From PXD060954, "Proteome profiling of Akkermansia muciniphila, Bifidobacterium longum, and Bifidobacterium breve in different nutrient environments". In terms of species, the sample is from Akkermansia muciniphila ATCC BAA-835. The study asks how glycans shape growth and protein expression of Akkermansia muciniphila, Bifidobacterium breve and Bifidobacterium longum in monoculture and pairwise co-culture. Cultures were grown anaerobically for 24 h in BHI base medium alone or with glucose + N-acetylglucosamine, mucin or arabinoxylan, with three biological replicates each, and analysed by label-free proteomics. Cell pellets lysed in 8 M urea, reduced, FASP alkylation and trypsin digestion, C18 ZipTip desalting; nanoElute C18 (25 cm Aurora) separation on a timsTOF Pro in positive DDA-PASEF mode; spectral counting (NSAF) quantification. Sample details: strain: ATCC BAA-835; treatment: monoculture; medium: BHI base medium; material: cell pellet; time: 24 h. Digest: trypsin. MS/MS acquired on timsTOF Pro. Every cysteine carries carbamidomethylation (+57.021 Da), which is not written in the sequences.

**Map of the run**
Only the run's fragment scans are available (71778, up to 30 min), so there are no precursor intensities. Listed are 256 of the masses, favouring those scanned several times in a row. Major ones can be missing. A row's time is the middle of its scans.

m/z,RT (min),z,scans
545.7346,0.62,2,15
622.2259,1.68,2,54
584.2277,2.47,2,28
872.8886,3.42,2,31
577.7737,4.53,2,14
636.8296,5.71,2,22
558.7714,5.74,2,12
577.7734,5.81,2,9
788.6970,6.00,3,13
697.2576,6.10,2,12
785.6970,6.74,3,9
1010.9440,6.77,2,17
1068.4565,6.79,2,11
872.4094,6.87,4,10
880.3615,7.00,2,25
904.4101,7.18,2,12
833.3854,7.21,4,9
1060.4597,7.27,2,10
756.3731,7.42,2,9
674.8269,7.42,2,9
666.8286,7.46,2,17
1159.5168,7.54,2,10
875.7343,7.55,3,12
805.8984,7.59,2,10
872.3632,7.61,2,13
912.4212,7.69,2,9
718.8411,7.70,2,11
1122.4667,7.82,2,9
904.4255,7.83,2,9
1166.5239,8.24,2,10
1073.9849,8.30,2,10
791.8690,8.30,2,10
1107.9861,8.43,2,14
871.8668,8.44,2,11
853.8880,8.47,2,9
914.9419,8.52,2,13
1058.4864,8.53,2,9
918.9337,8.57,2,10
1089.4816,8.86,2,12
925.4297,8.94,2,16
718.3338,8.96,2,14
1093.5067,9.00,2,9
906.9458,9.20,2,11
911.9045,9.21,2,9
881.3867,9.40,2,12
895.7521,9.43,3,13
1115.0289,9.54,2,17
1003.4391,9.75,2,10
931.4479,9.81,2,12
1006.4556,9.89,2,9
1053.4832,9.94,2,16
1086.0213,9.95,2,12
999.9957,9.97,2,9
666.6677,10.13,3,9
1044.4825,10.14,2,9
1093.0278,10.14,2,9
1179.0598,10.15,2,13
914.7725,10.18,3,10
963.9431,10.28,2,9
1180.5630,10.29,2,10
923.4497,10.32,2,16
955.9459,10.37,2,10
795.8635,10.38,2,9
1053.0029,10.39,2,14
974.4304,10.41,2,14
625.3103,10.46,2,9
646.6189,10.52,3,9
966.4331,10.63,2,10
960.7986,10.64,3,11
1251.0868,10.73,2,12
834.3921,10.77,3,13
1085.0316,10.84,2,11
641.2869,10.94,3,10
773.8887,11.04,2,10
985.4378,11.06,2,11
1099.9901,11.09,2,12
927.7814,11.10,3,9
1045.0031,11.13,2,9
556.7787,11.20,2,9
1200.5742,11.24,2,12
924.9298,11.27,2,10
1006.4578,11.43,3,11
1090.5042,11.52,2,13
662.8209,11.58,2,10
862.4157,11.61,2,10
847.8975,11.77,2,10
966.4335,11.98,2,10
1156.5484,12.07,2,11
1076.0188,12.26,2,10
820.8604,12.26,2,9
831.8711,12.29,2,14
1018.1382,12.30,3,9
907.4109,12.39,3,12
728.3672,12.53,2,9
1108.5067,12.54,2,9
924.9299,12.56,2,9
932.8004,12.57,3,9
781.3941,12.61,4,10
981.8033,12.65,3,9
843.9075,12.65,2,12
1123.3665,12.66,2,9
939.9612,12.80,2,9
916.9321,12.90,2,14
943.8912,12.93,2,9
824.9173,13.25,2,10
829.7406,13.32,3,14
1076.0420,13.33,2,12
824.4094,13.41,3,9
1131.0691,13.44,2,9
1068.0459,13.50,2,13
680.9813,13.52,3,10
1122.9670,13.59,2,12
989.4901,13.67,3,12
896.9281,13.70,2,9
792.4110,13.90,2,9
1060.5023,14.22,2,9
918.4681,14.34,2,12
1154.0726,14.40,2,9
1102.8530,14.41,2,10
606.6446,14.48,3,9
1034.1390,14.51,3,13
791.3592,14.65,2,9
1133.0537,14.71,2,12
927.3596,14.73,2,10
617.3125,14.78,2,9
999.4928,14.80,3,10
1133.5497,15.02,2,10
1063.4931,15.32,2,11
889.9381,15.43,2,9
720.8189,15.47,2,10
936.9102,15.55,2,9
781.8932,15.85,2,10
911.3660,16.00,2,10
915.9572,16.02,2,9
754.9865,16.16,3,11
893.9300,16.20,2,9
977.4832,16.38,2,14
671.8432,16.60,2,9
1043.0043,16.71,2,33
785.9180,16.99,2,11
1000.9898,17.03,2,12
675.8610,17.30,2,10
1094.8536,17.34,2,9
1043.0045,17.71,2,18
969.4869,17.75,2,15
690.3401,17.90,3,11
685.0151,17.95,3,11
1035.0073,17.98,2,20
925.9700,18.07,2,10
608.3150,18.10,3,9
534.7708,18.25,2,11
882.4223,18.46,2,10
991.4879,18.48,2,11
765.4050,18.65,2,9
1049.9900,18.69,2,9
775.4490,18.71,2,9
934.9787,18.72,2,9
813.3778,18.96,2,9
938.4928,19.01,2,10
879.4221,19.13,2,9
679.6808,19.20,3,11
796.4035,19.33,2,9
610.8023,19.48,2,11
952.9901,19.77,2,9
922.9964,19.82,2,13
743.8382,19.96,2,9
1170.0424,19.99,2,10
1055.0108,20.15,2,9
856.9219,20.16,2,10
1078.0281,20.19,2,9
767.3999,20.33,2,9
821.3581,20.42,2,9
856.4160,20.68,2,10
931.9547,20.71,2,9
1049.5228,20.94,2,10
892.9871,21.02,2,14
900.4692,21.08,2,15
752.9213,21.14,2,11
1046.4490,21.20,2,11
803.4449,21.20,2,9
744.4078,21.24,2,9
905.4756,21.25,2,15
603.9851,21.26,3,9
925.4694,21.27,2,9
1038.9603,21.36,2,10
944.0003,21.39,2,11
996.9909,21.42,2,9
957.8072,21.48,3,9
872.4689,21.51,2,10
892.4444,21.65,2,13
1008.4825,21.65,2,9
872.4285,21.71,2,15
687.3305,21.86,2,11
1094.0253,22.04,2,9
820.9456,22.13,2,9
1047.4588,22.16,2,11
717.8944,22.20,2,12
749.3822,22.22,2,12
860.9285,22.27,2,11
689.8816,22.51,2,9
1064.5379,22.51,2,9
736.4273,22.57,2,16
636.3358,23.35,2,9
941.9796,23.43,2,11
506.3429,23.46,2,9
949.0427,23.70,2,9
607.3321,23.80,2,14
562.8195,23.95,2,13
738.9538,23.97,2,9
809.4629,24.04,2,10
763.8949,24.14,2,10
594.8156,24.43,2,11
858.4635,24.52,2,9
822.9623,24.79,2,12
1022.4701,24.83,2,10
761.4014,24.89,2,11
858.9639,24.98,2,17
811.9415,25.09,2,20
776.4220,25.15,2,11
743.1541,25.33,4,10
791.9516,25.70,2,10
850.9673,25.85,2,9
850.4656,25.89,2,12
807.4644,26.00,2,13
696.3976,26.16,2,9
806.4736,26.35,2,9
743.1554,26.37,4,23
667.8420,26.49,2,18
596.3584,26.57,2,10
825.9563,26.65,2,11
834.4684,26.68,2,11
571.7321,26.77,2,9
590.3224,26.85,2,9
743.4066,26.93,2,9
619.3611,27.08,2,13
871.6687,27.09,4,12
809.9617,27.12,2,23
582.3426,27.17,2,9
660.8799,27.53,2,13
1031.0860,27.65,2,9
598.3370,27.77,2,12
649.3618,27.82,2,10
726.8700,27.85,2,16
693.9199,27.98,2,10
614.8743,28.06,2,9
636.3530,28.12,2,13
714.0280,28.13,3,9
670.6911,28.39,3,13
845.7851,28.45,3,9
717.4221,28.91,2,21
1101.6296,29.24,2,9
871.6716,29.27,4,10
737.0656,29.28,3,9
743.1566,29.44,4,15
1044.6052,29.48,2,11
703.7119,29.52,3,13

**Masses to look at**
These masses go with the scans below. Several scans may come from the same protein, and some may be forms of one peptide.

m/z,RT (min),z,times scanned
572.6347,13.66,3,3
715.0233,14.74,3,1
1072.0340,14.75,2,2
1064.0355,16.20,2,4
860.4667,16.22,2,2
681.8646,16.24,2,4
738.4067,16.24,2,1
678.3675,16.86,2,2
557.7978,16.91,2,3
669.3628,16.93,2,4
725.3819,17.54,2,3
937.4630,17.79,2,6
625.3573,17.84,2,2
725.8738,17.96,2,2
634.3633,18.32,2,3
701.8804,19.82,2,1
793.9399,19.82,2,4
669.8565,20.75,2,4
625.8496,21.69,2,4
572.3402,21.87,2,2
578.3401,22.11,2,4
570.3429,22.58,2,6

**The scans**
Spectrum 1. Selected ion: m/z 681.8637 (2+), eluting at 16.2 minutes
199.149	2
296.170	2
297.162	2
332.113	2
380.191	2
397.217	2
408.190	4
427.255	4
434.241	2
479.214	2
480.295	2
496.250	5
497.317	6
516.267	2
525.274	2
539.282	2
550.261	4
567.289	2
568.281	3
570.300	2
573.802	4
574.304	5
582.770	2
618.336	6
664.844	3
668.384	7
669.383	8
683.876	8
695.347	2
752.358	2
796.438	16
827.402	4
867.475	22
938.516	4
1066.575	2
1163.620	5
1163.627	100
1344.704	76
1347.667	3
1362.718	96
Sequence: QAPQAAQGNPKPR
Match confidence: 99%
Protein: Beta-hexosaminidase Amuc_2136 (Amuc_2136, B2UPR7)
Identified fragments: [(1163.627, "y_11"), (1362.718, "precursor"), (867.475, "y_8"), (796.438, "y_7"), (668.384, "y_6"), (497.317, "y_4"), (574.304, "y_11-NH3 2+ M+1"), (496.250, "b_5"), (408.190, "b_4-NH3"), (573.802, "y_11-NH3 2+"), (938.516, "y_9"), (550.261, "b_6-NH3"), (695.347, "b_7"), (480.295, "y_4-NH3"), (525.274, "y_10-NH3 2+"), (397.217, "int. GNPK"), (567.289, "b_6"), (1066.575, "y_10"), (434.241, "y_8 2+")]

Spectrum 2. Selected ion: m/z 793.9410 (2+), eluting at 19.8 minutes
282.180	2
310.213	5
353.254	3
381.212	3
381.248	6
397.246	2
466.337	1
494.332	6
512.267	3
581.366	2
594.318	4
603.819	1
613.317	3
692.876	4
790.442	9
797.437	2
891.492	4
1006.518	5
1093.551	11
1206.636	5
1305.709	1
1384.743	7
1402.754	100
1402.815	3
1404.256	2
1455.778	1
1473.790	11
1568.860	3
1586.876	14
Sequence: IAPVISDTPVNVSFK
Match confidence: 99%
Protein: Beta-hexosaminidase Amuc_2136 (Amuc_2136, B2UPR7)
Identified fragments: [(1402.754, "y_13"), (1586.876, "precursor"), (1473.790, "y_14"), (1093.551, "y_10"), (790.442, "y_7"), (1384.743, "y_13-H2O"), (381.248, "b_4"), (494.332, "b_5"), (1206.636, "y_11"), (1006.518, "y_9"), (310.213, "int. PVI"), (891.492, "y_8"), (594.318, "y_5"), (692.876, "y_13-H2O 2+"), (353.254, "a_4"), (512.267, "int. PVISD"), (381.212, "y_3"), (613.317, "int. PVISDT"), (282.180, "b_3"), (797.437, "b_8"), (581.366, "b_6"), (397.246, "int. PVIS"), (466.337, "a_5"), (1305.709, "y_12"), (603.819, "y_11 2+"), (1455.778, "y_14-H2O")]

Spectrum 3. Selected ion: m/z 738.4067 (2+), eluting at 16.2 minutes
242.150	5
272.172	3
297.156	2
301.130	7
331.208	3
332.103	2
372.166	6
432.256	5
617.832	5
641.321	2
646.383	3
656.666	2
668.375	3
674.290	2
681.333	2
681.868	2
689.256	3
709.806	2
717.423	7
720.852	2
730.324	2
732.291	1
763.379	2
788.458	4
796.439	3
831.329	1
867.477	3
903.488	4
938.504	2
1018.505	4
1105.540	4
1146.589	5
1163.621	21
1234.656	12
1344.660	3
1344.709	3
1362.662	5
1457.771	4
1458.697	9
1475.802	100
Compared with scan 1, the neutral mass is about 113.09 Da heavier. Recurring here: that scan's y_6, y_7, y_8, y_9 and y_11.
Sequence: LQAPQAAQGNPKPR
Match confidence: 99%
Protein: Beta-hexosaminidase Amuc_2136 (Amuc_2136, B2UPR7)
Identified fragments: [(1475.802, "precursor"), (1163.621, "y_11"), (1234.656, "y_12"), (242.150, "b_2"), (1146.589, "y_11-NH3"), (617.832, "y_12 2+"), (796.439, "y_7"), (867.477, "y_8"), (272.172, "y_2"), (668.375, "y_6"), (938.504, "y_9"), (297.156, "int. QAP"), (681.868, "y_13 2+")]

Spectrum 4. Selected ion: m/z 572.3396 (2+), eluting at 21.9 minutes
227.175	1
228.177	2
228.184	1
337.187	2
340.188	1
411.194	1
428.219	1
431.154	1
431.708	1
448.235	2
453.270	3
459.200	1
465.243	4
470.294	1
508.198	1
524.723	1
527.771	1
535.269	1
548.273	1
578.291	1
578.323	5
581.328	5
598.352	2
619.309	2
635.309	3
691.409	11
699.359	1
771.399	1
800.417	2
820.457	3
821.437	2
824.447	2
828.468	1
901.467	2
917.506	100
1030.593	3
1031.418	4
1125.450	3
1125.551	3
Sequence: IIPEILQW(kyn)K
Match confidence: 90%
Protein: Beta-hexosaminidase Amuc_2136 (Amuc_2136, B2UPR7)
Identified fragments: [(917.506, "y_7"), (691.409, "y_5"), (581.328, "int. PEILQ"), (578.323, "y_4"), (465.243, "y_3"), (453.270, "b_4"), (820.457, "y_6"), (1030.593, "y_8"), (337.187, "y_2"), (771.399, "int. PEILQW(kyn)"), (340.188, "int. IPE"), (227.175, "b_2")]

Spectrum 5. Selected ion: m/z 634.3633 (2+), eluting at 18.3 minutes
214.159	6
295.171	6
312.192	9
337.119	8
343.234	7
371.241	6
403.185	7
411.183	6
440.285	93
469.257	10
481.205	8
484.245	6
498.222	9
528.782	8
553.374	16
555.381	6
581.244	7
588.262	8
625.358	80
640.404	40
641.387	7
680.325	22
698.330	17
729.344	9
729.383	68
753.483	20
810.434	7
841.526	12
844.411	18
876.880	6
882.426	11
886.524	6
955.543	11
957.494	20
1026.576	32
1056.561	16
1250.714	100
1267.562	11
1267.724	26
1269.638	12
Sequence: QIADSLSIPPVK
Match confidence: 99%
Protein: Beta-hexosaminidase Amuc_2136 (Amuc_2136, B2UPR7)
Identified fragments: [(440.285, "y_4"), (625.358, "precursor-H2O 2+"), (640.404, "y_6"), (1026.576, "y_10"), (1267.724, "precursor"), (753.483, "y_7"), (698.330, "b_7-NH3"), (553.374, "y_5"), (955.543, "y_9"), (498.222, "b_5-NH3"), (312.192, "y_6-NH3 2+"), (343.234, "y_3"), (810.434, "b_8-H2O"), (295.171, "b_3-H2O"), (214.159, "a_2"), (411.183, "b_4-NH3")]
Another precursor seems to contribute: LVVLDPSAEGLR/2 at m/z 634.86, with y_7 729.383, y_8 844.411, y_9 957.494, y_10 1056.561

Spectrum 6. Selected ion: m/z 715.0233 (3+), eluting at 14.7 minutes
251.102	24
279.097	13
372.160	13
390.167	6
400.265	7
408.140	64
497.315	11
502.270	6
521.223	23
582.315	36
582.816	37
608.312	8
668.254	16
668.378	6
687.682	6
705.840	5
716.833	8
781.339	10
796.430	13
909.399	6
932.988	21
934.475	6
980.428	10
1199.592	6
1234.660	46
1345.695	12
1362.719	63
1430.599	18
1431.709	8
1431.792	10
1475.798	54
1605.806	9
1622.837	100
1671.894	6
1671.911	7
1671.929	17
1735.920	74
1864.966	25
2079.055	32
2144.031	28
Compared with scan 3, this peptide measures about 667.25 Da heavier. The peaks in common include that scan's y_6, y_7 and y_12. Shifted by that mass: scan 3's b_2 to 909.399 (b_7 here).
Sequence: DYEIM(ox)LQAPQAAQGNPKPR
Match confidence: 99%
Protein: Beta-hexosaminidase Amuc_2136 (Amuc_2136, B2UPR7)
Identified fragments: [(1622.837, "y_15"), (1735.920, "y_16"), (408.140, "b_3"), (1362.719, "y_13"), (1475.798, "y_14"), (1234.660, "y_12"), (582.816, "y_11 2+ M+1"), (582.315, "y_11 2+"), (1864.966, "y_17"), (251.102, "a_2"), (521.223, "b_4"), (932.988, "y_17 2+"), (1671.929, "y_16-CH4SO"), (668.254, "b_5"), (279.097, "b_2"), (796.430, "y_7"), (372.160, "int. EIM(ox)-H2O"), (1345.695, "y_13-NH3"), (497.315, "y_4"), (980.428, "b_8"), (781.339, "b_6"), (1605.806, "y_15-NH3"), (400.265, "y_3"), (668.378, "y_6"), (909.399, "b_7"), (390.167, "int. EIM(ox)"), (502.270, "int. IM(ox)LQ")]

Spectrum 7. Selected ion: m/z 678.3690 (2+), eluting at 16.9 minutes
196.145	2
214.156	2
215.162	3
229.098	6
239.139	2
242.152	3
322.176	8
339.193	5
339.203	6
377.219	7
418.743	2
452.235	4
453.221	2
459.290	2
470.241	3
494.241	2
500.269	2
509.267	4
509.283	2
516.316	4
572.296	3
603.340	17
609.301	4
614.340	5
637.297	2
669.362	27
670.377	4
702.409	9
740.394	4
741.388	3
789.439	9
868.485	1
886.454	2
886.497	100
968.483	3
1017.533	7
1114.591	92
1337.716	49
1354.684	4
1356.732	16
Sequence: QLPMPSVSGAQIK
Match confidence: 99%
Protein: Beta-hexosaminidase Amuc_2136 (Amuc_2136, B2UPR7)
Identified fragments: [(886.497, "y_9"), (1114.591, "y_11"), (669.362, "precursor-H2O 2+"), (603.340, "y_6"), (702.409, "y_7"), (789.439, "y_8"), (322.176, "b_3-NH3"), (1017.533, "y_10"), (229.098, "int. PM"), (339.203, "b_3"), (614.340, "y_12 2+"), (509.267, "y_10 2+"), (516.316, "y_5"), (452.235, "b_4-H2O"), (242.152, "b_2"), (968.483, "b_10"), (470.241, "b_4"), (459.290, "y_4"), (637.297, "b_6-NH3"), (214.156, "a_2"), (453.221, "b_4-NH3"), (500.269, "y_10-H2O 2+"), (868.485, "y_9-H2O")]

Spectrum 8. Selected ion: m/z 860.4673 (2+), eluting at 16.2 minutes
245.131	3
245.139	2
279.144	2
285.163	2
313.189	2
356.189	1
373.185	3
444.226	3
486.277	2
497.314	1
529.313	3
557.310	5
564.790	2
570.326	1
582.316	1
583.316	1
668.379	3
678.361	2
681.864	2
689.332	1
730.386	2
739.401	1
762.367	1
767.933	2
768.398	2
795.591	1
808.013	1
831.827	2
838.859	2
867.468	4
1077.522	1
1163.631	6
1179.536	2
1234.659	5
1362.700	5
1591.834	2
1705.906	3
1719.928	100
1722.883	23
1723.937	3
Compared with scan 3, this peptide measures about 244.12 Da heavier. Shared peaks include that scan's y_6, y_8, y_11, y_12 and y_13 2+. Moved by the same mass: scan 3's b_2 to 486.277 (b_4 here).
Sequence: IMLQAPQAAQGNPKPR
Match confidence: 90%
Protein: Beta-hexosaminidase Amuc_2136 (Amuc_2136, B2UPR7)
Identified fragments: [(1719.928, "precursor"), (1163.631, "y_11"), (1362.700, "y_13"), (557.310, "b_5"), (1234.659, "y_12"), (867.468, "y_8"), (529.313, "a_5"), (245.131, "b_2"), (668.379, "y_6"), (681.864, "y_13 2+"), (486.277, "b_4"), (497.314, "y_4"), (582.316, "y_11 2+")]

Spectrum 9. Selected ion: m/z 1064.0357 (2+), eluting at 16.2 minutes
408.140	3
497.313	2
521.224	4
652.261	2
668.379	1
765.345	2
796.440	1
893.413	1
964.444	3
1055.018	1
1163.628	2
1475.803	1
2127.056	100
Relative to scan 6, the neutral mass is about 15.99 Da lighter. The peaks in common include that scan's b_3, b_4, y_4, y_6, y_7 and y_14. Moved by the same mass: that scan's b_5 to 652.261, b_6 to 765.345, b_7 to 893.413, b_8 to 964.444.
Sequence: DYEIMLQAPQAAQGNPKPR
Match confidence: 99%
Protein: Beta-hexosaminidase Amuc_2136 (Amuc_2136, B2UPR7)
Identified fragments: [(2127.056, "precursor"), (521.224, "b_4"), (964.444, "b_8"), (408.140, "b_3"), (652.261, "b_5"), (1163.628, "y_11"), (497.313, "y_4"), (765.345, "b_6"), (1475.803, "y_14"), (668.379, "y_6"), (1055.018, "precursor-H2O 2+"), (893.413, "b_7"), (796.440, "y_7")]

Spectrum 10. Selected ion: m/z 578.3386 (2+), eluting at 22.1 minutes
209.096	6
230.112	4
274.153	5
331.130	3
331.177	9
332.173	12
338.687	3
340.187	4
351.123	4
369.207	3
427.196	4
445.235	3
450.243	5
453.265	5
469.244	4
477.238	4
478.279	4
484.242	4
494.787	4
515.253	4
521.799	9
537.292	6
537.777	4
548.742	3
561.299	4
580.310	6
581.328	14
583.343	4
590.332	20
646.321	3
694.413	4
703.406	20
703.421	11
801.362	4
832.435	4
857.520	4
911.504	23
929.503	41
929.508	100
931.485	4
Compared with scan 4, the neutral mass is about 12.00 Da heavier. The peaks in common include scan 4's b_4. Moved by the same mass: scan 4's y_3 to 477.238, y_4 to 590.332, y_5 to 703.421, y_7 to 929.508.
Sequence: IIPEILQW(ox)K
Match confidence: 65%
Next best: anything else (35%)
Protein: Beta-hexosaminidase Amuc_2136 (Amuc_2136, B2UPR7), if the peptide is right
Identified fragments: [(929.508, "y_7"), (911.504, "y_7-H2O"), (590.332, "y_4"), (581.328, "int. PEILQ"), (703.421, "y_5"), (331.177, "y_2-H2O"), (521.799, "y_8 2+"), (453.265, "b_4"), (340.187, "int. IPE"), (477.238, "y_3")]

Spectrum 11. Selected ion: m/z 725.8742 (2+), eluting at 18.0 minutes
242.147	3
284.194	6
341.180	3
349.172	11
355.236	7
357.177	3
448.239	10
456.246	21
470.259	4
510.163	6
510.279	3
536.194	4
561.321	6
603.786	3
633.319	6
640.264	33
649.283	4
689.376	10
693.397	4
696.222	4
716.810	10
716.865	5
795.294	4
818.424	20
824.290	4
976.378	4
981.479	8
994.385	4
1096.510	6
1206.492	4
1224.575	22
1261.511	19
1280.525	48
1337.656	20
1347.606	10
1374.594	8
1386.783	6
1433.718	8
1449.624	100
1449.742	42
Sequence: LLGADYEQLVN(deam)SK
Match confidence: 95%
Protein: Beta-hexosaminidase Amuc_2136 (Amuc_2136, B2UPR7)
Identified fragments: [(1224.575, "y_11"), (456.246, "int. QLVN(deam)"), (1337.656, "y_12"), (818.424, "y_7"), (349.172, "y_3"), (448.239, "y_4"), (689.376, "y_6"), (981.479, "y_8"), (355.236, "b_4"), (284.194, "b_3"), (1096.510, "y_9"), (633.319, "b_6"), (561.321, "y_5"), (716.865, "precursor-H2O 2+"), (536.194, "int. DYEQ"), (470.259, "b_5"), (242.147, "int. LGA"), (603.786, "y_11-H2O 2+"), (357.177, "int. LGAD")]

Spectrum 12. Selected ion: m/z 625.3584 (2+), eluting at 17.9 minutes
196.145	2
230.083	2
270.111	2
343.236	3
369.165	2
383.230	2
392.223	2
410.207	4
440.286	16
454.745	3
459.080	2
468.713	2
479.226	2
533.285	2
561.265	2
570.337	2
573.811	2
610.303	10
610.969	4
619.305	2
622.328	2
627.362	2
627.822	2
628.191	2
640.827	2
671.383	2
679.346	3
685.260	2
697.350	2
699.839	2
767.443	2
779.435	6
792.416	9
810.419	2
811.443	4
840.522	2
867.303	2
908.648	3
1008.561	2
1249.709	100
Sequence: QIAD(-h2o)SLSIPPVK
Match confidence: 35%
Next best: anything else (65%)
Protein: Beta-hexosaminidase Amuc_2136 (Amuc_2136, B2UPR7), if the peptide is right
Identified fragments: [(1249.709, "precursor"), (440.286, "y_4"), (792.416, "b_8-H2O"), (410.207, "b_4"), (679.346, "b_7-H2O"), (343.236, "y_3"), (697.350, "b_7"), (479.226, "b_5-H2O"), (840.522, "y_8"), (1008.561, "y_10")]

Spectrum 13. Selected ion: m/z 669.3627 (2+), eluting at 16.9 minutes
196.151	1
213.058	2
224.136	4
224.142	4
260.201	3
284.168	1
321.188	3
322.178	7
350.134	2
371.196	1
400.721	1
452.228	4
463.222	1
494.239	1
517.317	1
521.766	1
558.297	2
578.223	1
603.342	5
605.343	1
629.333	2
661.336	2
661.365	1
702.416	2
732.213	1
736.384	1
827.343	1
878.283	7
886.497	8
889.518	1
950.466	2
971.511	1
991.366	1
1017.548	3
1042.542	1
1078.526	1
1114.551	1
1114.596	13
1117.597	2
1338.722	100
Sequence: not identified

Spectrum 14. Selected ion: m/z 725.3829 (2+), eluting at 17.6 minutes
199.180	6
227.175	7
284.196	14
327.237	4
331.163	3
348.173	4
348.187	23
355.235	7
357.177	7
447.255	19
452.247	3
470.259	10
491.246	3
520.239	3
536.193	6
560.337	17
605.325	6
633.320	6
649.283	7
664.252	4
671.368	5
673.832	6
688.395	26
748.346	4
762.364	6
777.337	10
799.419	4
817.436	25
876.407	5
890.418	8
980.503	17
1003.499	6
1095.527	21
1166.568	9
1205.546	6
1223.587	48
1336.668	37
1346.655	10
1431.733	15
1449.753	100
Compared with scan 11, this peptide measures about 0.98 Da lighter. The peaks in common include scan 11's b_3, b_4, b_5 and b_6. Shifted by that mass: that scan's y_3 to 348.187, y_4 to 447.255, y_5 to 560.337, y_6 to 688.395, y_7 to 817.436.
Sequence: LLGADYEQLVNSK
Match confidence: 99%
Protein: Beta-hexosaminidase Amuc_2136 (Amuc_2136, B2UPR7)
Identified fragments: [(1449.753, "precursor"), (1223.587, "y_11"), (1336.668, "y_12"), (688.395, "y_6"), (817.436, "y_7"), (348.187, "y_3"), (1095.527, "y_9"), (447.255, "y_4"), (560.337, "y_5"), (980.503, "y_8"), (284.196, "b_3"), (470.259, "b_5"), (1166.568, "y_10"), (890.418, "b_8"), (357.177, "int. LGAD"), (355.235, "b_4"), (227.175, "b_2"), (536.193, "int. DYEQ"), (762.364, "b_7"), (605.325, "a_6"), (633.320, "b_6"), (1003.499, "b_9"), (199.180, "a_2"), (671.368, "y_6-NH3"), (327.237, "a_4"), (799.419, "y_7-H2O"), (331.163, "y_3-NH3"), (452.247, "b_5-H2O")]

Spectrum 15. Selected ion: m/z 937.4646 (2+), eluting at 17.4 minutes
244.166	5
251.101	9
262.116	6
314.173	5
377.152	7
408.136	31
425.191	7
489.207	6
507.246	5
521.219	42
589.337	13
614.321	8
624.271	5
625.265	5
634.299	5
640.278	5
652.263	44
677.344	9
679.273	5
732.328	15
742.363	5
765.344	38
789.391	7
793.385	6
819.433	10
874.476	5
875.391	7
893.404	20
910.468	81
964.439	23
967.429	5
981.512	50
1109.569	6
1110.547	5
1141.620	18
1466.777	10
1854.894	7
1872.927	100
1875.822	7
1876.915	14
Compared with scan 9, the neutral mass is about 253.14 Da lighter. Recurring here: that scan's b_3, b_4, b_5, b_6, b_7 and b_8. Shifted by that mass: scan 9's y_4 to 244.166 (y_2 here), y_11 to 910.468 (y_9 here).
Sequence: DYEIMLQAPQAAQGNPK
Match confidence: 90%
Protein: Beta-hexosaminidase Amuc_2136 (Amuc_2136, B2UPR7)
Identified fragments: [(910.468, "y_9"), (981.512, "y_10"), (652.263, "b_5"), (521.219, "b_4"), (765.344, "b_6"), (408.136, "b_3"), (964.439, "b_8"), (893.404, "b_7"), (1466.777, "y_14"), (677.344, "y_13 2+"), (251.101, "a_2"), (614.321, "y_6"), (789.391, "y_15-H2O 2+"), (875.391, "b_7-H2O"), (1109.569, "y_11"), (244.166, "y_2")]

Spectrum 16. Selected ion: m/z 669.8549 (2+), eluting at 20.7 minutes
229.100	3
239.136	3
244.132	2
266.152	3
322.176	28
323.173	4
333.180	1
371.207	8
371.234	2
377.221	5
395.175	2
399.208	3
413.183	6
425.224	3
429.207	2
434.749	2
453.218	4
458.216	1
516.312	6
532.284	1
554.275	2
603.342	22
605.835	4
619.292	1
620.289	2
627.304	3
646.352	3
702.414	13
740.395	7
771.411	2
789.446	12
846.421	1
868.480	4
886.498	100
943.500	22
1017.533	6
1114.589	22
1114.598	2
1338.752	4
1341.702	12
Compared with scan 7, the neutral mass is about 17.03 Da lighter. The peaks in common include scan 7's y_5, y_6, y_7, y_8, y_9, y_10 and y_11. Shifted by that mass: scan 7's b_3 to 322.176, b_4 to 453.218.
Sequence: (pyro)-QLPMPSVSGAQIK
Match confidence: 99%
Protein: Beta-hexosaminidase Amuc_2136 (Amuc_2136, B2UPR7)
Identified fragments: [(886.498, "y_9"), (322.176, "b_3"), (1114.589, "y_11"), (603.342, "y_6"), (702.414, "y_7"), (789.446, "y_8"), (516.312, "y_5"), (1017.533, "y_10"), (413.183, "int. PMPS"), (453.218, "b_4"), (868.480, "y_9-H2O"), (605.835, "y_12-NH3 2+"), (229.100, "int. PM"), (425.224, "a_4"), (434.749, "y_9-H2O 2+"), (371.234, "y_3-NH3"), (619.292, "b_6-H2O")]

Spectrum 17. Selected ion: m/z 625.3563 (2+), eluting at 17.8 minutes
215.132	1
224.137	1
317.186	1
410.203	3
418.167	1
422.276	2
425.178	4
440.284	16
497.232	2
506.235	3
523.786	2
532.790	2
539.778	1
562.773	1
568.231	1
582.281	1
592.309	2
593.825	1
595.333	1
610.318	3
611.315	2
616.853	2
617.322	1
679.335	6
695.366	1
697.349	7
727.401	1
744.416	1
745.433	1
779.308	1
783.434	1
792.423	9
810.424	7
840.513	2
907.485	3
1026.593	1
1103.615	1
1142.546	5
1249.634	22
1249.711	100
Sequence: QIAD(-h2o)SLSIPPVK
Match confidence: 60%
Next best: anything else (40%)
Protein: Beta-hexosaminidase Amuc_2136 (Amuc_2136, B2UPR7), if the peptide is right
Identified fragments: [(1249.711, "precursor"), (440.284, "y_4"), (792.423, "b_8-H2O"), (810.424, "b_8"), (697.349, "b_7"), (679.335, "b_7-H2O"), (610.318, "b_6"), (907.485, "b_9"), (410.203, "b_4"), (497.232, "b_5"), (422.276, "y_4-H2O"), (840.513, "y_8"), (616.853, "precursor-NH3 2+"), (592.309, "b_6-H2O"), (224.137, "b_2-H2O"), (1103.615, "b_11")]

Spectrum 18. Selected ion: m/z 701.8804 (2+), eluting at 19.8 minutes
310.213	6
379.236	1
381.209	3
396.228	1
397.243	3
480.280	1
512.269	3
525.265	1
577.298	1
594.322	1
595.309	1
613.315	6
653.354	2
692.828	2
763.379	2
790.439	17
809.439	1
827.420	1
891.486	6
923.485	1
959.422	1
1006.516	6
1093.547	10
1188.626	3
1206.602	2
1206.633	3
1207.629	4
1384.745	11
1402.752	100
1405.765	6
Against scan 2, this peptide measures about 184.12 Da lighter. Recurring here: scan 2's y_3, y_5, y_7, y_8, y_9, y_10 and y_11. Moved by the same mass: scan 2's b_5 to 310.213 (b_3 here), b_6 to 397.243 (b_4 here), b_8 to 613.315 (b_6 here).
Sequence: PVISDTPVNVSFK
Match confidence: 99%
Protein: Beta-hexosaminidase Amuc_2136 (Amuc_2136, B2UPR7)
Identified fragments: [(1402.752, "precursor"), (790.439, "y_7"), (1093.547, "y_10"), (310.213, "b_3"), (1006.516, "y_9"), (891.486, "y_8"), (613.315, "b_6"), (381.209, "y_3"), (1188.626, "y_11-H2O"), (397.243, "b_4"), (512.269, "b_5"), (1206.633, "y_11"), (653.354, "y_12 2+"), (809.439, "b_8"), (379.236, "b_4-H2O"), (480.280, "y_4"), (595.309, "b_6-H2O"), (577.298, "y_5-NH3"), (594.322, "y_5"), (923.485, "b_9")]

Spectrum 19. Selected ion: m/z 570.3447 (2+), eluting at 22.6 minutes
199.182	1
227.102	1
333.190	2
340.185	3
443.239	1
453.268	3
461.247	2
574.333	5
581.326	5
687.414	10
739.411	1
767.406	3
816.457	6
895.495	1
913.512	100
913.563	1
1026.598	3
Compared with scan 4, this peptide measures about 3.99 Da lighter. The peaks in common include scan 4's b_4. Shifted by that mass: scan 4's y_2 to 333.190, y_3 to 461.247, y_4 to 574.333, y_5 to 687.414, y_6 to 816.457.
Sequence: IIPEILQWK
Match confidence: 99%
Protein: Beta-hexosaminidase Amuc_2136 (Amuc_2136, B2UPR7)
Identified fragments: [(913.512, "y_7"), (687.414, "y_5"), (816.457, "y_6"), (581.326, "int. PEILQ"), (574.333, "y_4"), (340.185, "int. IPE"), (453.268, "b_4"), (767.406, "int. PEILQW"), (1026.598, "y_8"), (461.247, "y_3"), (333.190, "y_2"), (227.102, "int. PE"), (443.239, "y_3-H2O"), (895.495, "y_7-H2O"), (199.182, "a_2")]

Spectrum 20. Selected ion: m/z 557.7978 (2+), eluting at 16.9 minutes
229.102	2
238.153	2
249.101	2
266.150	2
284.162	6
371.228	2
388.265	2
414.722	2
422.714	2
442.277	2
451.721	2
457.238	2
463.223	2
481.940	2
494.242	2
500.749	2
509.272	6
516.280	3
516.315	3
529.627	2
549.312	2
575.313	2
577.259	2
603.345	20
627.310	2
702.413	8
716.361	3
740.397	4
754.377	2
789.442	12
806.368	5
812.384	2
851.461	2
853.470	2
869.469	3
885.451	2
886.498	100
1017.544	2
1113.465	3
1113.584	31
Compared with scan 7, the neutral mass is about 241.14 Da lighter. Shared peaks include scan 7's y_5, y_6, y_7, y_8, y_9, y_10 and y_10 2+. Shifted by that mass: that scan's b_4 to 229.102 (b_2 here).
Sequence: PMPSVSGAQIK
Match confidence: 99%
Protein: Beta-hexosaminidase Amuc_2136 (Amuc_2136, B2UPR7)
Identified fragments: [(886.498, "y_9"), (603.345, "y_6"), (789.442, "y_8"), (702.413, "y_7"), (284.162, "int. PSV"), (509.272, "y_10 2+"), (516.315, "y_5"), (869.469, "y_9-NH3"), (229.102, "b_2"), (1017.544, "y_10"), (266.150, "int. PSV-H2O"), (494.242, "b_5-H2O"), (371.228, "y_3-NH3")]

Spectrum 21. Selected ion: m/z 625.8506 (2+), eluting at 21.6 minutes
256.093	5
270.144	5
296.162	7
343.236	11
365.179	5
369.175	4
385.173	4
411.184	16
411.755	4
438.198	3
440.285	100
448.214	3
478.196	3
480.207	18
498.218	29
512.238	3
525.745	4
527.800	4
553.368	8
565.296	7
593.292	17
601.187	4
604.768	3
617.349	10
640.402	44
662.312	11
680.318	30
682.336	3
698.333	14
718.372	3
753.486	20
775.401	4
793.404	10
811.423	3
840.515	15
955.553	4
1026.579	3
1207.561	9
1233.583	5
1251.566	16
Relative to scan 5, this peptide measures about 17.03 Da lighter. Shared peaks include that scan's y_3, y_4, y_5, y_6, y_7, y_9 and y_10.
Sequence: (pyro)-QIADSLSIPPVK
Match confidence: 99%
Protein: Beta-hexosaminidase Amuc_2136 (Amuc_2136, B2UPR7)
Identified fragments: [(440.285, "y_4"), (640.402, "y_6"), (680.318, "b_7-H2O"), (498.218, "b_5"), (753.486, "y_7"), (480.207, "b_5-H2O"), (593.292, "b_6-H2O"), (411.184, "b_4"), (840.515, "y_8"), (698.333, "b_7"), (343.236, "y_3"), (793.404, "b_8-H2O"), (553.368, "y_5"), (296.162, "b_3"), (411.755, "y_8-H2O 2+"), (955.553, "y_9"), (811.423, "b_8"), (1026.579, "y_10")]

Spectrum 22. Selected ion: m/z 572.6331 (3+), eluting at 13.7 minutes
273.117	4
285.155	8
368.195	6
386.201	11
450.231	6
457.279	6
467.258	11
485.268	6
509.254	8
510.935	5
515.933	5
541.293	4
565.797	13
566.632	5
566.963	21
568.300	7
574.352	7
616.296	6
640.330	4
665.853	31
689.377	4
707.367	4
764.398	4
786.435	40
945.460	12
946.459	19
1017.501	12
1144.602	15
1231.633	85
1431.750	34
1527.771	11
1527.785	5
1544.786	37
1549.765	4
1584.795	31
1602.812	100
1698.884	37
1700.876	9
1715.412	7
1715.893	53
Sequence: LGNTVTIACPDKELGK
Match confidence: 90%
Protein: Beta-hexosaminidase Amuc_2136 (Amuc_2136, B2UPR7)
Identified fragments: [(1602.812, "y_15"), (1231.633, "y_11"), (1715.893, "precursor"), (786.435, "y_7"), (1431.750, "y_13"), (1584.795, "y_15-H2O"), (665.853, "y_12 2+"), (566.963, "precursor-NH3 3+"), (946.459, "y_8"), (565.797, "y_10 2+"), (1017.501, "y_9"), (386.201, "b_4"), (467.258, "b_5-H2O"), (285.155, "b_3"), (509.254, "y_9 2+"), (568.300, "b_6-H2O"), (574.352, "y_5"), (485.268, "b_5"), (368.195, "b_4-H2O"), (457.279, "a_5"), (1527.785, "y_14-H2O"), (566.632, "precursor-H2O 3+"), (515.933, "y_14 3+"), (707.367, "y_13-H2O 2+"), (640.330, "int. PDKELG"), (689.377, "y_6"), (273.117, "int. GNT"), (764.398, "y_14-H2O 2+")]

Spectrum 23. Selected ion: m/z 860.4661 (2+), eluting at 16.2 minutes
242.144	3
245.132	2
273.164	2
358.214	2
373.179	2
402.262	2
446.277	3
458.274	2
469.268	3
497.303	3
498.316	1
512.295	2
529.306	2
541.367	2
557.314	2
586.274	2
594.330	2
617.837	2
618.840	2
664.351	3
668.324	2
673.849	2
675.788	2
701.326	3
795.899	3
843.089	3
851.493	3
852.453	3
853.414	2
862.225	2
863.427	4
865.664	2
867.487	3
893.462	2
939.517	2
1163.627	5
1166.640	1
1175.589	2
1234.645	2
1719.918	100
The same precursor as scan 8 and at about the same time. Recurring here: scan 8's b_2, b_5, y_8, y_11 and y_12.
Sequence: IMLQAPQAAQGNPKPR
Match confidence: 75%
Next best: anything else (25%)
Protein: Beta-hexosaminidase Amuc_2136 (Amuc_2136, B2UPR7), if the peptide is right
Identified fragments: [(1163.627, "y_11"), (867.487, "y_8"), (358.214, "b_3"), (245.132, "b_2"), (1234.645, "y_12"), (557.314, "b_5"), (617.837, "y_12 2+"), (594.330, "y_5-NH3")]

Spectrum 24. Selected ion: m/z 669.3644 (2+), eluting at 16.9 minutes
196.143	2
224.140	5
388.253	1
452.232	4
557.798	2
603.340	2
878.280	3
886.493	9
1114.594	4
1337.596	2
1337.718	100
Sequence: unknown

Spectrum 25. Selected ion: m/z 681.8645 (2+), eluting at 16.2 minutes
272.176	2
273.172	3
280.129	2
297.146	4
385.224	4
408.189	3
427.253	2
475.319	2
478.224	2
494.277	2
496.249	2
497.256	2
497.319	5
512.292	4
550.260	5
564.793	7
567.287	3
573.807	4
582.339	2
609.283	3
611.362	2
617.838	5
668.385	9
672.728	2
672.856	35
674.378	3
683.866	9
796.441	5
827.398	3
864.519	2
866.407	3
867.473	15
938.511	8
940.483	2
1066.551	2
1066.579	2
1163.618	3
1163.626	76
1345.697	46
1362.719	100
Same precursor as scan 1 and at about the same time. Recurring here: scan 1's b_6, y_4, y_6, y_7, y_8, y_9, y_10 and y_11.
Sequence: QAPQAAQGNPKPR
Match confidence: 99%
Protein: Beta-hexosaminidase Amuc_2136 (Amuc_2136, B2UPR7)
Identified fragments: [(1362.719, "precursor"), (1163.626, "y_11"), (672.856, "precursor-H2O 2+"), (867.473, "y_8"), (668.385, "y_6"), (938.511, "y_9"), (617.838, "y_12 2+"), (497.319, "y_4"), (796.441, "y_7"), (550.260, "b_6-NH3"), (573.807, "y_11-NH3 2+"), (408.189, "b_4-NH3"), (866.407, "b_9"), (567.287, "b_6"), (1066.579, "y_10"), (611.362, "y_5"), (496.249, "b_5"), (272.176, "y_2"), (280.129, "b_3-NH3")]

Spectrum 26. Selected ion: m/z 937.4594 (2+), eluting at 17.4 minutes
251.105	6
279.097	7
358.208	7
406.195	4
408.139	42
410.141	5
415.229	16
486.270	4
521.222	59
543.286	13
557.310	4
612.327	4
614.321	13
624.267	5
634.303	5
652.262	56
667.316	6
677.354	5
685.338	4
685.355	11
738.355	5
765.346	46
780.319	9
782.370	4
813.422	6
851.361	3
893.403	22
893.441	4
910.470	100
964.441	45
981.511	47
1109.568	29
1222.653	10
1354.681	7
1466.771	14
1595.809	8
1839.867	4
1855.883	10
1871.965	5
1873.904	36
Same precursor as scan 15 and at about the same time. Shared peaks include scan 15's b_7, b_8, y_6, y_9, y_10, y_11, y_13 2+ and y_14.
Sequence: DYEIMLQAPQAAQGNPK
Match confidence: 99%
Protein: Beta-hexosaminidase Amuc_2136 (Amuc_2136, B2UPR7)
Identified fragments: [(910.470, "y_9"), (521.222, "b_4"), (652.262, "b_5"), (981.511, "y_10"), (765.346, "b_6"), (964.441, "b_8"), (408.139, "b_3"), (1873.904, "precursor"), (1109.568, "y_11"), (893.403, "b_7"), (415.229, "y_4"), (1466.771, "y_14"), (543.286, "y_5"), (614.321, "y_6"), (685.355, "y_7"), (1222.653, "y_12"), (1595.809, "y_15"), (279.097, "b_2"), (358.208, "y_3"), (251.105, "a_2"), (813.422, "y_8"), (677.354, "y_13 2+"), (624.267, "a_5"), (893.441, "y_9-NH3"), (406.195, "int. YEI"), (486.270, "int. IMLQ")]

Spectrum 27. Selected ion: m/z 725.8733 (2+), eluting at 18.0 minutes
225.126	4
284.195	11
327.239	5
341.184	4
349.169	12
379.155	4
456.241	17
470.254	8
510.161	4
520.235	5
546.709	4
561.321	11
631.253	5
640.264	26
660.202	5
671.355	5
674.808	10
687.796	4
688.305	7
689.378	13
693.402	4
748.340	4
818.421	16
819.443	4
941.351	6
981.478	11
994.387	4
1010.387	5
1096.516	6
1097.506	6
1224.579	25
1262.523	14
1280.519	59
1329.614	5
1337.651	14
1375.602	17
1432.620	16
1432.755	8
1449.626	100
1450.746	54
Same precursor as scan 11 and at about the same time. Recurring here: that scan's b_5, y_3, y_5, y_6, y_7, y_8, y_9 and y_12.
Sequence: LLGADYEQLVN(deam)SK
Match confidence: 95%
Protein: Beta-hexosaminidase Amuc_2136 (Amuc_2136, B2UPR7)
Identified fragments: [(456.241, "int. QLVN(deam)"), (818.421, "y_7"), (1337.651, "y_12"), (689.378, "y_6"), (349.169, "y_3"), (284.195, "b_3"), (561.321, "y_5"), (981.478, "y_8"), (470.254, "b_5"), (1096.516, "y_9")]

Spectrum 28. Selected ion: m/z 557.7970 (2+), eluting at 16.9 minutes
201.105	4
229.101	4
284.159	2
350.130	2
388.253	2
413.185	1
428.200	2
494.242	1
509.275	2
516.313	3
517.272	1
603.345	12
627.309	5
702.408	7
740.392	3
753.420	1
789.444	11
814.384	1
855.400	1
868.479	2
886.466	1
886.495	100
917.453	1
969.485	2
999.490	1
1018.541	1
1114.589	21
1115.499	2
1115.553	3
The same precursor as scan 20 and at about the same time. Shared peaks include that scan's b_2, y_5, y_6, y_7, y_8, y_9 and y_10 2+.
Sequence: PMPSVSGAQIK
Match confidence: 99%
Protein: Beta-hexosaminidase Amuc_2136 (Amuc_2136, B2UPR7)
Identified fragments: [(886.495, "y_9"), (1114.589, "precursor"), (603.345, "y_6"), (789.444, "y_8"), (702.408, "y_7"), (201.105, "a_2"), (229.101, "b_2"), (516.313, "y_5"), (284.159, "int. PSV"), (868.479, "y_9-H2O"), (388.253, "y_3"), (509.275, "y_10 2+"), (855.400, "b_9"), (413.185, "b_4"), (494.242, "b_5-H2O")]

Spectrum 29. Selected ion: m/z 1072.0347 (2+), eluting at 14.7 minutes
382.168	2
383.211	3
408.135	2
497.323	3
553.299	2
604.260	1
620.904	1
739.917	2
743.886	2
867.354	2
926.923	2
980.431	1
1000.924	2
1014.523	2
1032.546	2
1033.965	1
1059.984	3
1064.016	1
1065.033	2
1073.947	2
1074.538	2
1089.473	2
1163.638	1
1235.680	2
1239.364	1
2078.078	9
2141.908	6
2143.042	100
Same neutral mass as scan 6, in a different charge state and at about the same time. Shared peaks include that scan's b_3, b_8 and y_4.
Sequence: DYEIM(ox)LQAPQAAQGNPKPR
Match confidence: 60%
Next best: anything else (40%)
Protein: Beta-hexosaminidase Amuc_2136 (Amuc_2136, B2UPR7), if the peptide is right
Identified fragments: [(497.323, "y_4"), (408.135, "b_3"), (1014.523, "y_18 2+"), (604.260, "b_5-CH4SO"), (1163.638, "y_11"), (980.431, "b_8")]

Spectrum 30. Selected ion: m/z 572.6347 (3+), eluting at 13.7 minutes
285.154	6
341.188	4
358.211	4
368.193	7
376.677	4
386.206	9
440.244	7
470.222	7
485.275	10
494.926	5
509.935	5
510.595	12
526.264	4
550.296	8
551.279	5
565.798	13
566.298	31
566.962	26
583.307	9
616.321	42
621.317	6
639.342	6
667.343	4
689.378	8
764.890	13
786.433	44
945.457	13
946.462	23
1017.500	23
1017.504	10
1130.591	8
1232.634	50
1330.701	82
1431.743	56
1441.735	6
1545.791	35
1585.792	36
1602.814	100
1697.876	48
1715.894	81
The same precursor as scan 22 and at about the same time. Recurring here: scan 22's b_5, y_6, y_7, y_8, y_9, y_10 2+, y_13 and y_15.
Sequence: LGNTVTIACPDKELGK
Match confidence: 99%
Protein: Beta-hexosaminidase Amuc_2136 (Amuc_2136, B2UPR7)
Identified fragments: [(1602.814, "y_15"), (1330.701, "y_12"), (1715.894, "precursor"), (1431.743, "y_13"), (786.433, "y_7"), (616.321, "y_11 2+"), (1585.792, "y_15-NH3"), (1545.791, "y_14"), (566.962, "precursor-NH3 3+"), (946.462, "y_8"), (764.890, "y_14-NH3 2+"), (565.798, "y_10 2+"), (485.275, "b_5"), (1017.504, "y_9"), (386.206, "b_4"), (583.307, "int. PDKEL"), (1130.591, "y_10"), (689.378, "y_6"), (368.193, "b_4-H2O"), (470.222, "int. PDKE"), (285.154, "b_3")]

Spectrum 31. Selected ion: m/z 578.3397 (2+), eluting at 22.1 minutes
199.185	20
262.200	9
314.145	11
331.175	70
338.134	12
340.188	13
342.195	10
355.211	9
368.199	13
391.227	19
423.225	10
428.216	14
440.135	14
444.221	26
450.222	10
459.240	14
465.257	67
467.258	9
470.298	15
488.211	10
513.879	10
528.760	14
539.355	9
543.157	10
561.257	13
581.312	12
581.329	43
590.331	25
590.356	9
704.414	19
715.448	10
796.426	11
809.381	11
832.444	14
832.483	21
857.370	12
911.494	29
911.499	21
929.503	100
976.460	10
Sequence: IIPEILQW(ox)K
Match confidence: 35%
Next best: anything else (65%)
Protein: Beta-hexosaminidase Amuc_2136 (Amuc_2136, B2UPR7), if the peptide is right
Identified fragments: [(929.503, "y_7"), (331.175, "y_2-H2O"), (465.257, "y_7 2+"), (581.329, "int. PEILQ"), (444.221, "int. LQW(ox)"), (590.331, "y_4"), (911.499, "y_7-H2O"), (832.444, "y_6"), (340.188, "int. IPE")]

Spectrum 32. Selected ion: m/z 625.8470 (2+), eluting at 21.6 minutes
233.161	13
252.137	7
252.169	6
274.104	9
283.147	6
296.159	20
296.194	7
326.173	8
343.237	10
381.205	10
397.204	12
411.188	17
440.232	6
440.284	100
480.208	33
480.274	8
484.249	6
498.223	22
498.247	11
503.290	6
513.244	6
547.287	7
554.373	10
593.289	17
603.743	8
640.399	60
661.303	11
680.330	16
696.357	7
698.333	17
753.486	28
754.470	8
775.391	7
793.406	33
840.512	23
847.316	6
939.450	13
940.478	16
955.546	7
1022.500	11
Same precursor as scan 21 and at about the same time. Recurring here: scan 21's b_5, b_7, y_3, y_4, y_6, y_7, y_8 and y_9.
Sequence: (pyro)-QIADSLSIPPVK
Match confidence: 90%
Protein: Beta-hexosaminidase Amuc_2136 (Amuc_2136, B2UPR7)
Identified fragments: [(440.284, "y_4"), (640.399, "y_6"), (480.208, "b_5-H2O"), (793.406, "b_8-H2O"), (753.486, "y_7"), (840.512, "y_8"), (498.223, "b_5"), (296.159, "b_3"), (411.188, "b_4"), (593.289, "b_6-H2O"), (698.333, "b_7"), (680.330, "b_7-H2O"), (343.237, "y_3"), (274.104, "int. ADS"), (955.546, "y_9")]

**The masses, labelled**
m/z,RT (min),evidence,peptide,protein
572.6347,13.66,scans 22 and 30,LGNTVTIACPDKELGK,Amuc_2136
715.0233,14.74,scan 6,DYEIM(ox)LQAPQAAQGNPKPR,Amuc_2136
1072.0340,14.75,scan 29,DYEIM(ox)LQAPQAAQGNPKPR (uncertain),"Amuc_2136, if the peptide is right"
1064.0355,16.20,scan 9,DYEIMLQAPQAAQGNPKPR,Amuc_2136
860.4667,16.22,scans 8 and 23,IMLQAPQAAQGNPKPR,Amuc_2136
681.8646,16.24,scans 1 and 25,QAPQAAQGNPKPR,Amuc_2136
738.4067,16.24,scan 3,LQAPQAAQGNPKPR,Amuc_2136
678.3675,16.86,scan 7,QLPMPSVSGAQIK,Amuc_2136
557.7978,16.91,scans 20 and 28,PMPSVSGAQIK,Amuc_2136
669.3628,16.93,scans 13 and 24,unlabelled,-
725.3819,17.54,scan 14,LLGADYEQLVNSK,Amuc_2136
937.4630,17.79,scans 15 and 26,DYEIMLQAPQAAQGNPK,Amuc_2136
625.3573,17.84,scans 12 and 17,QIAD(-h2o)SLSIPPVK (uncertain),"Amuc_2136, if the peptide is right"
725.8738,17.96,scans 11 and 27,LLGADYEQLVN(deam)SK,Amuc_2136
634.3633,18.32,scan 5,QIADSLSIPPVK,Amuc_2136
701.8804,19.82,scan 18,PVISDTPVNVSFK,Amuc_2136
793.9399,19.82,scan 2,IAPVISDTPVNVSFK,Amuc_2136
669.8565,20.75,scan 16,(pyro)-QLPMPSVSGAQIK,Amuc_2136
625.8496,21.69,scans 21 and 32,(pyro)-QIADSLSIPPVK,Amuc_2136
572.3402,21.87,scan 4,IIPEILQW(kyn)K,Amuc_2136
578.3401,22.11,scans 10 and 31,IIPEILQW(ox)K (uncertain),"Amuc_2136, if the peptide is right"
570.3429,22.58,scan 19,IIPEILQWK,Amuc_2136

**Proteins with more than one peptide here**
- Scans 1, 2, 3, 4, 5, 6, 7, 8, 9, 11, 14, 15, 16, 18, 19, 20, 21, 22, 25, 26, 27, 28, 30 and 32: 13 peptides of Beta-hexosaminidase Amuc_2136 (Amuc_2136, B2UPR7). These scans cover residues 24-35, 40-65, 68-82, 94-121 and 129-144 of its 756 residues. Scans 10, 12, 17, 23, 29 and 31 may belong here too.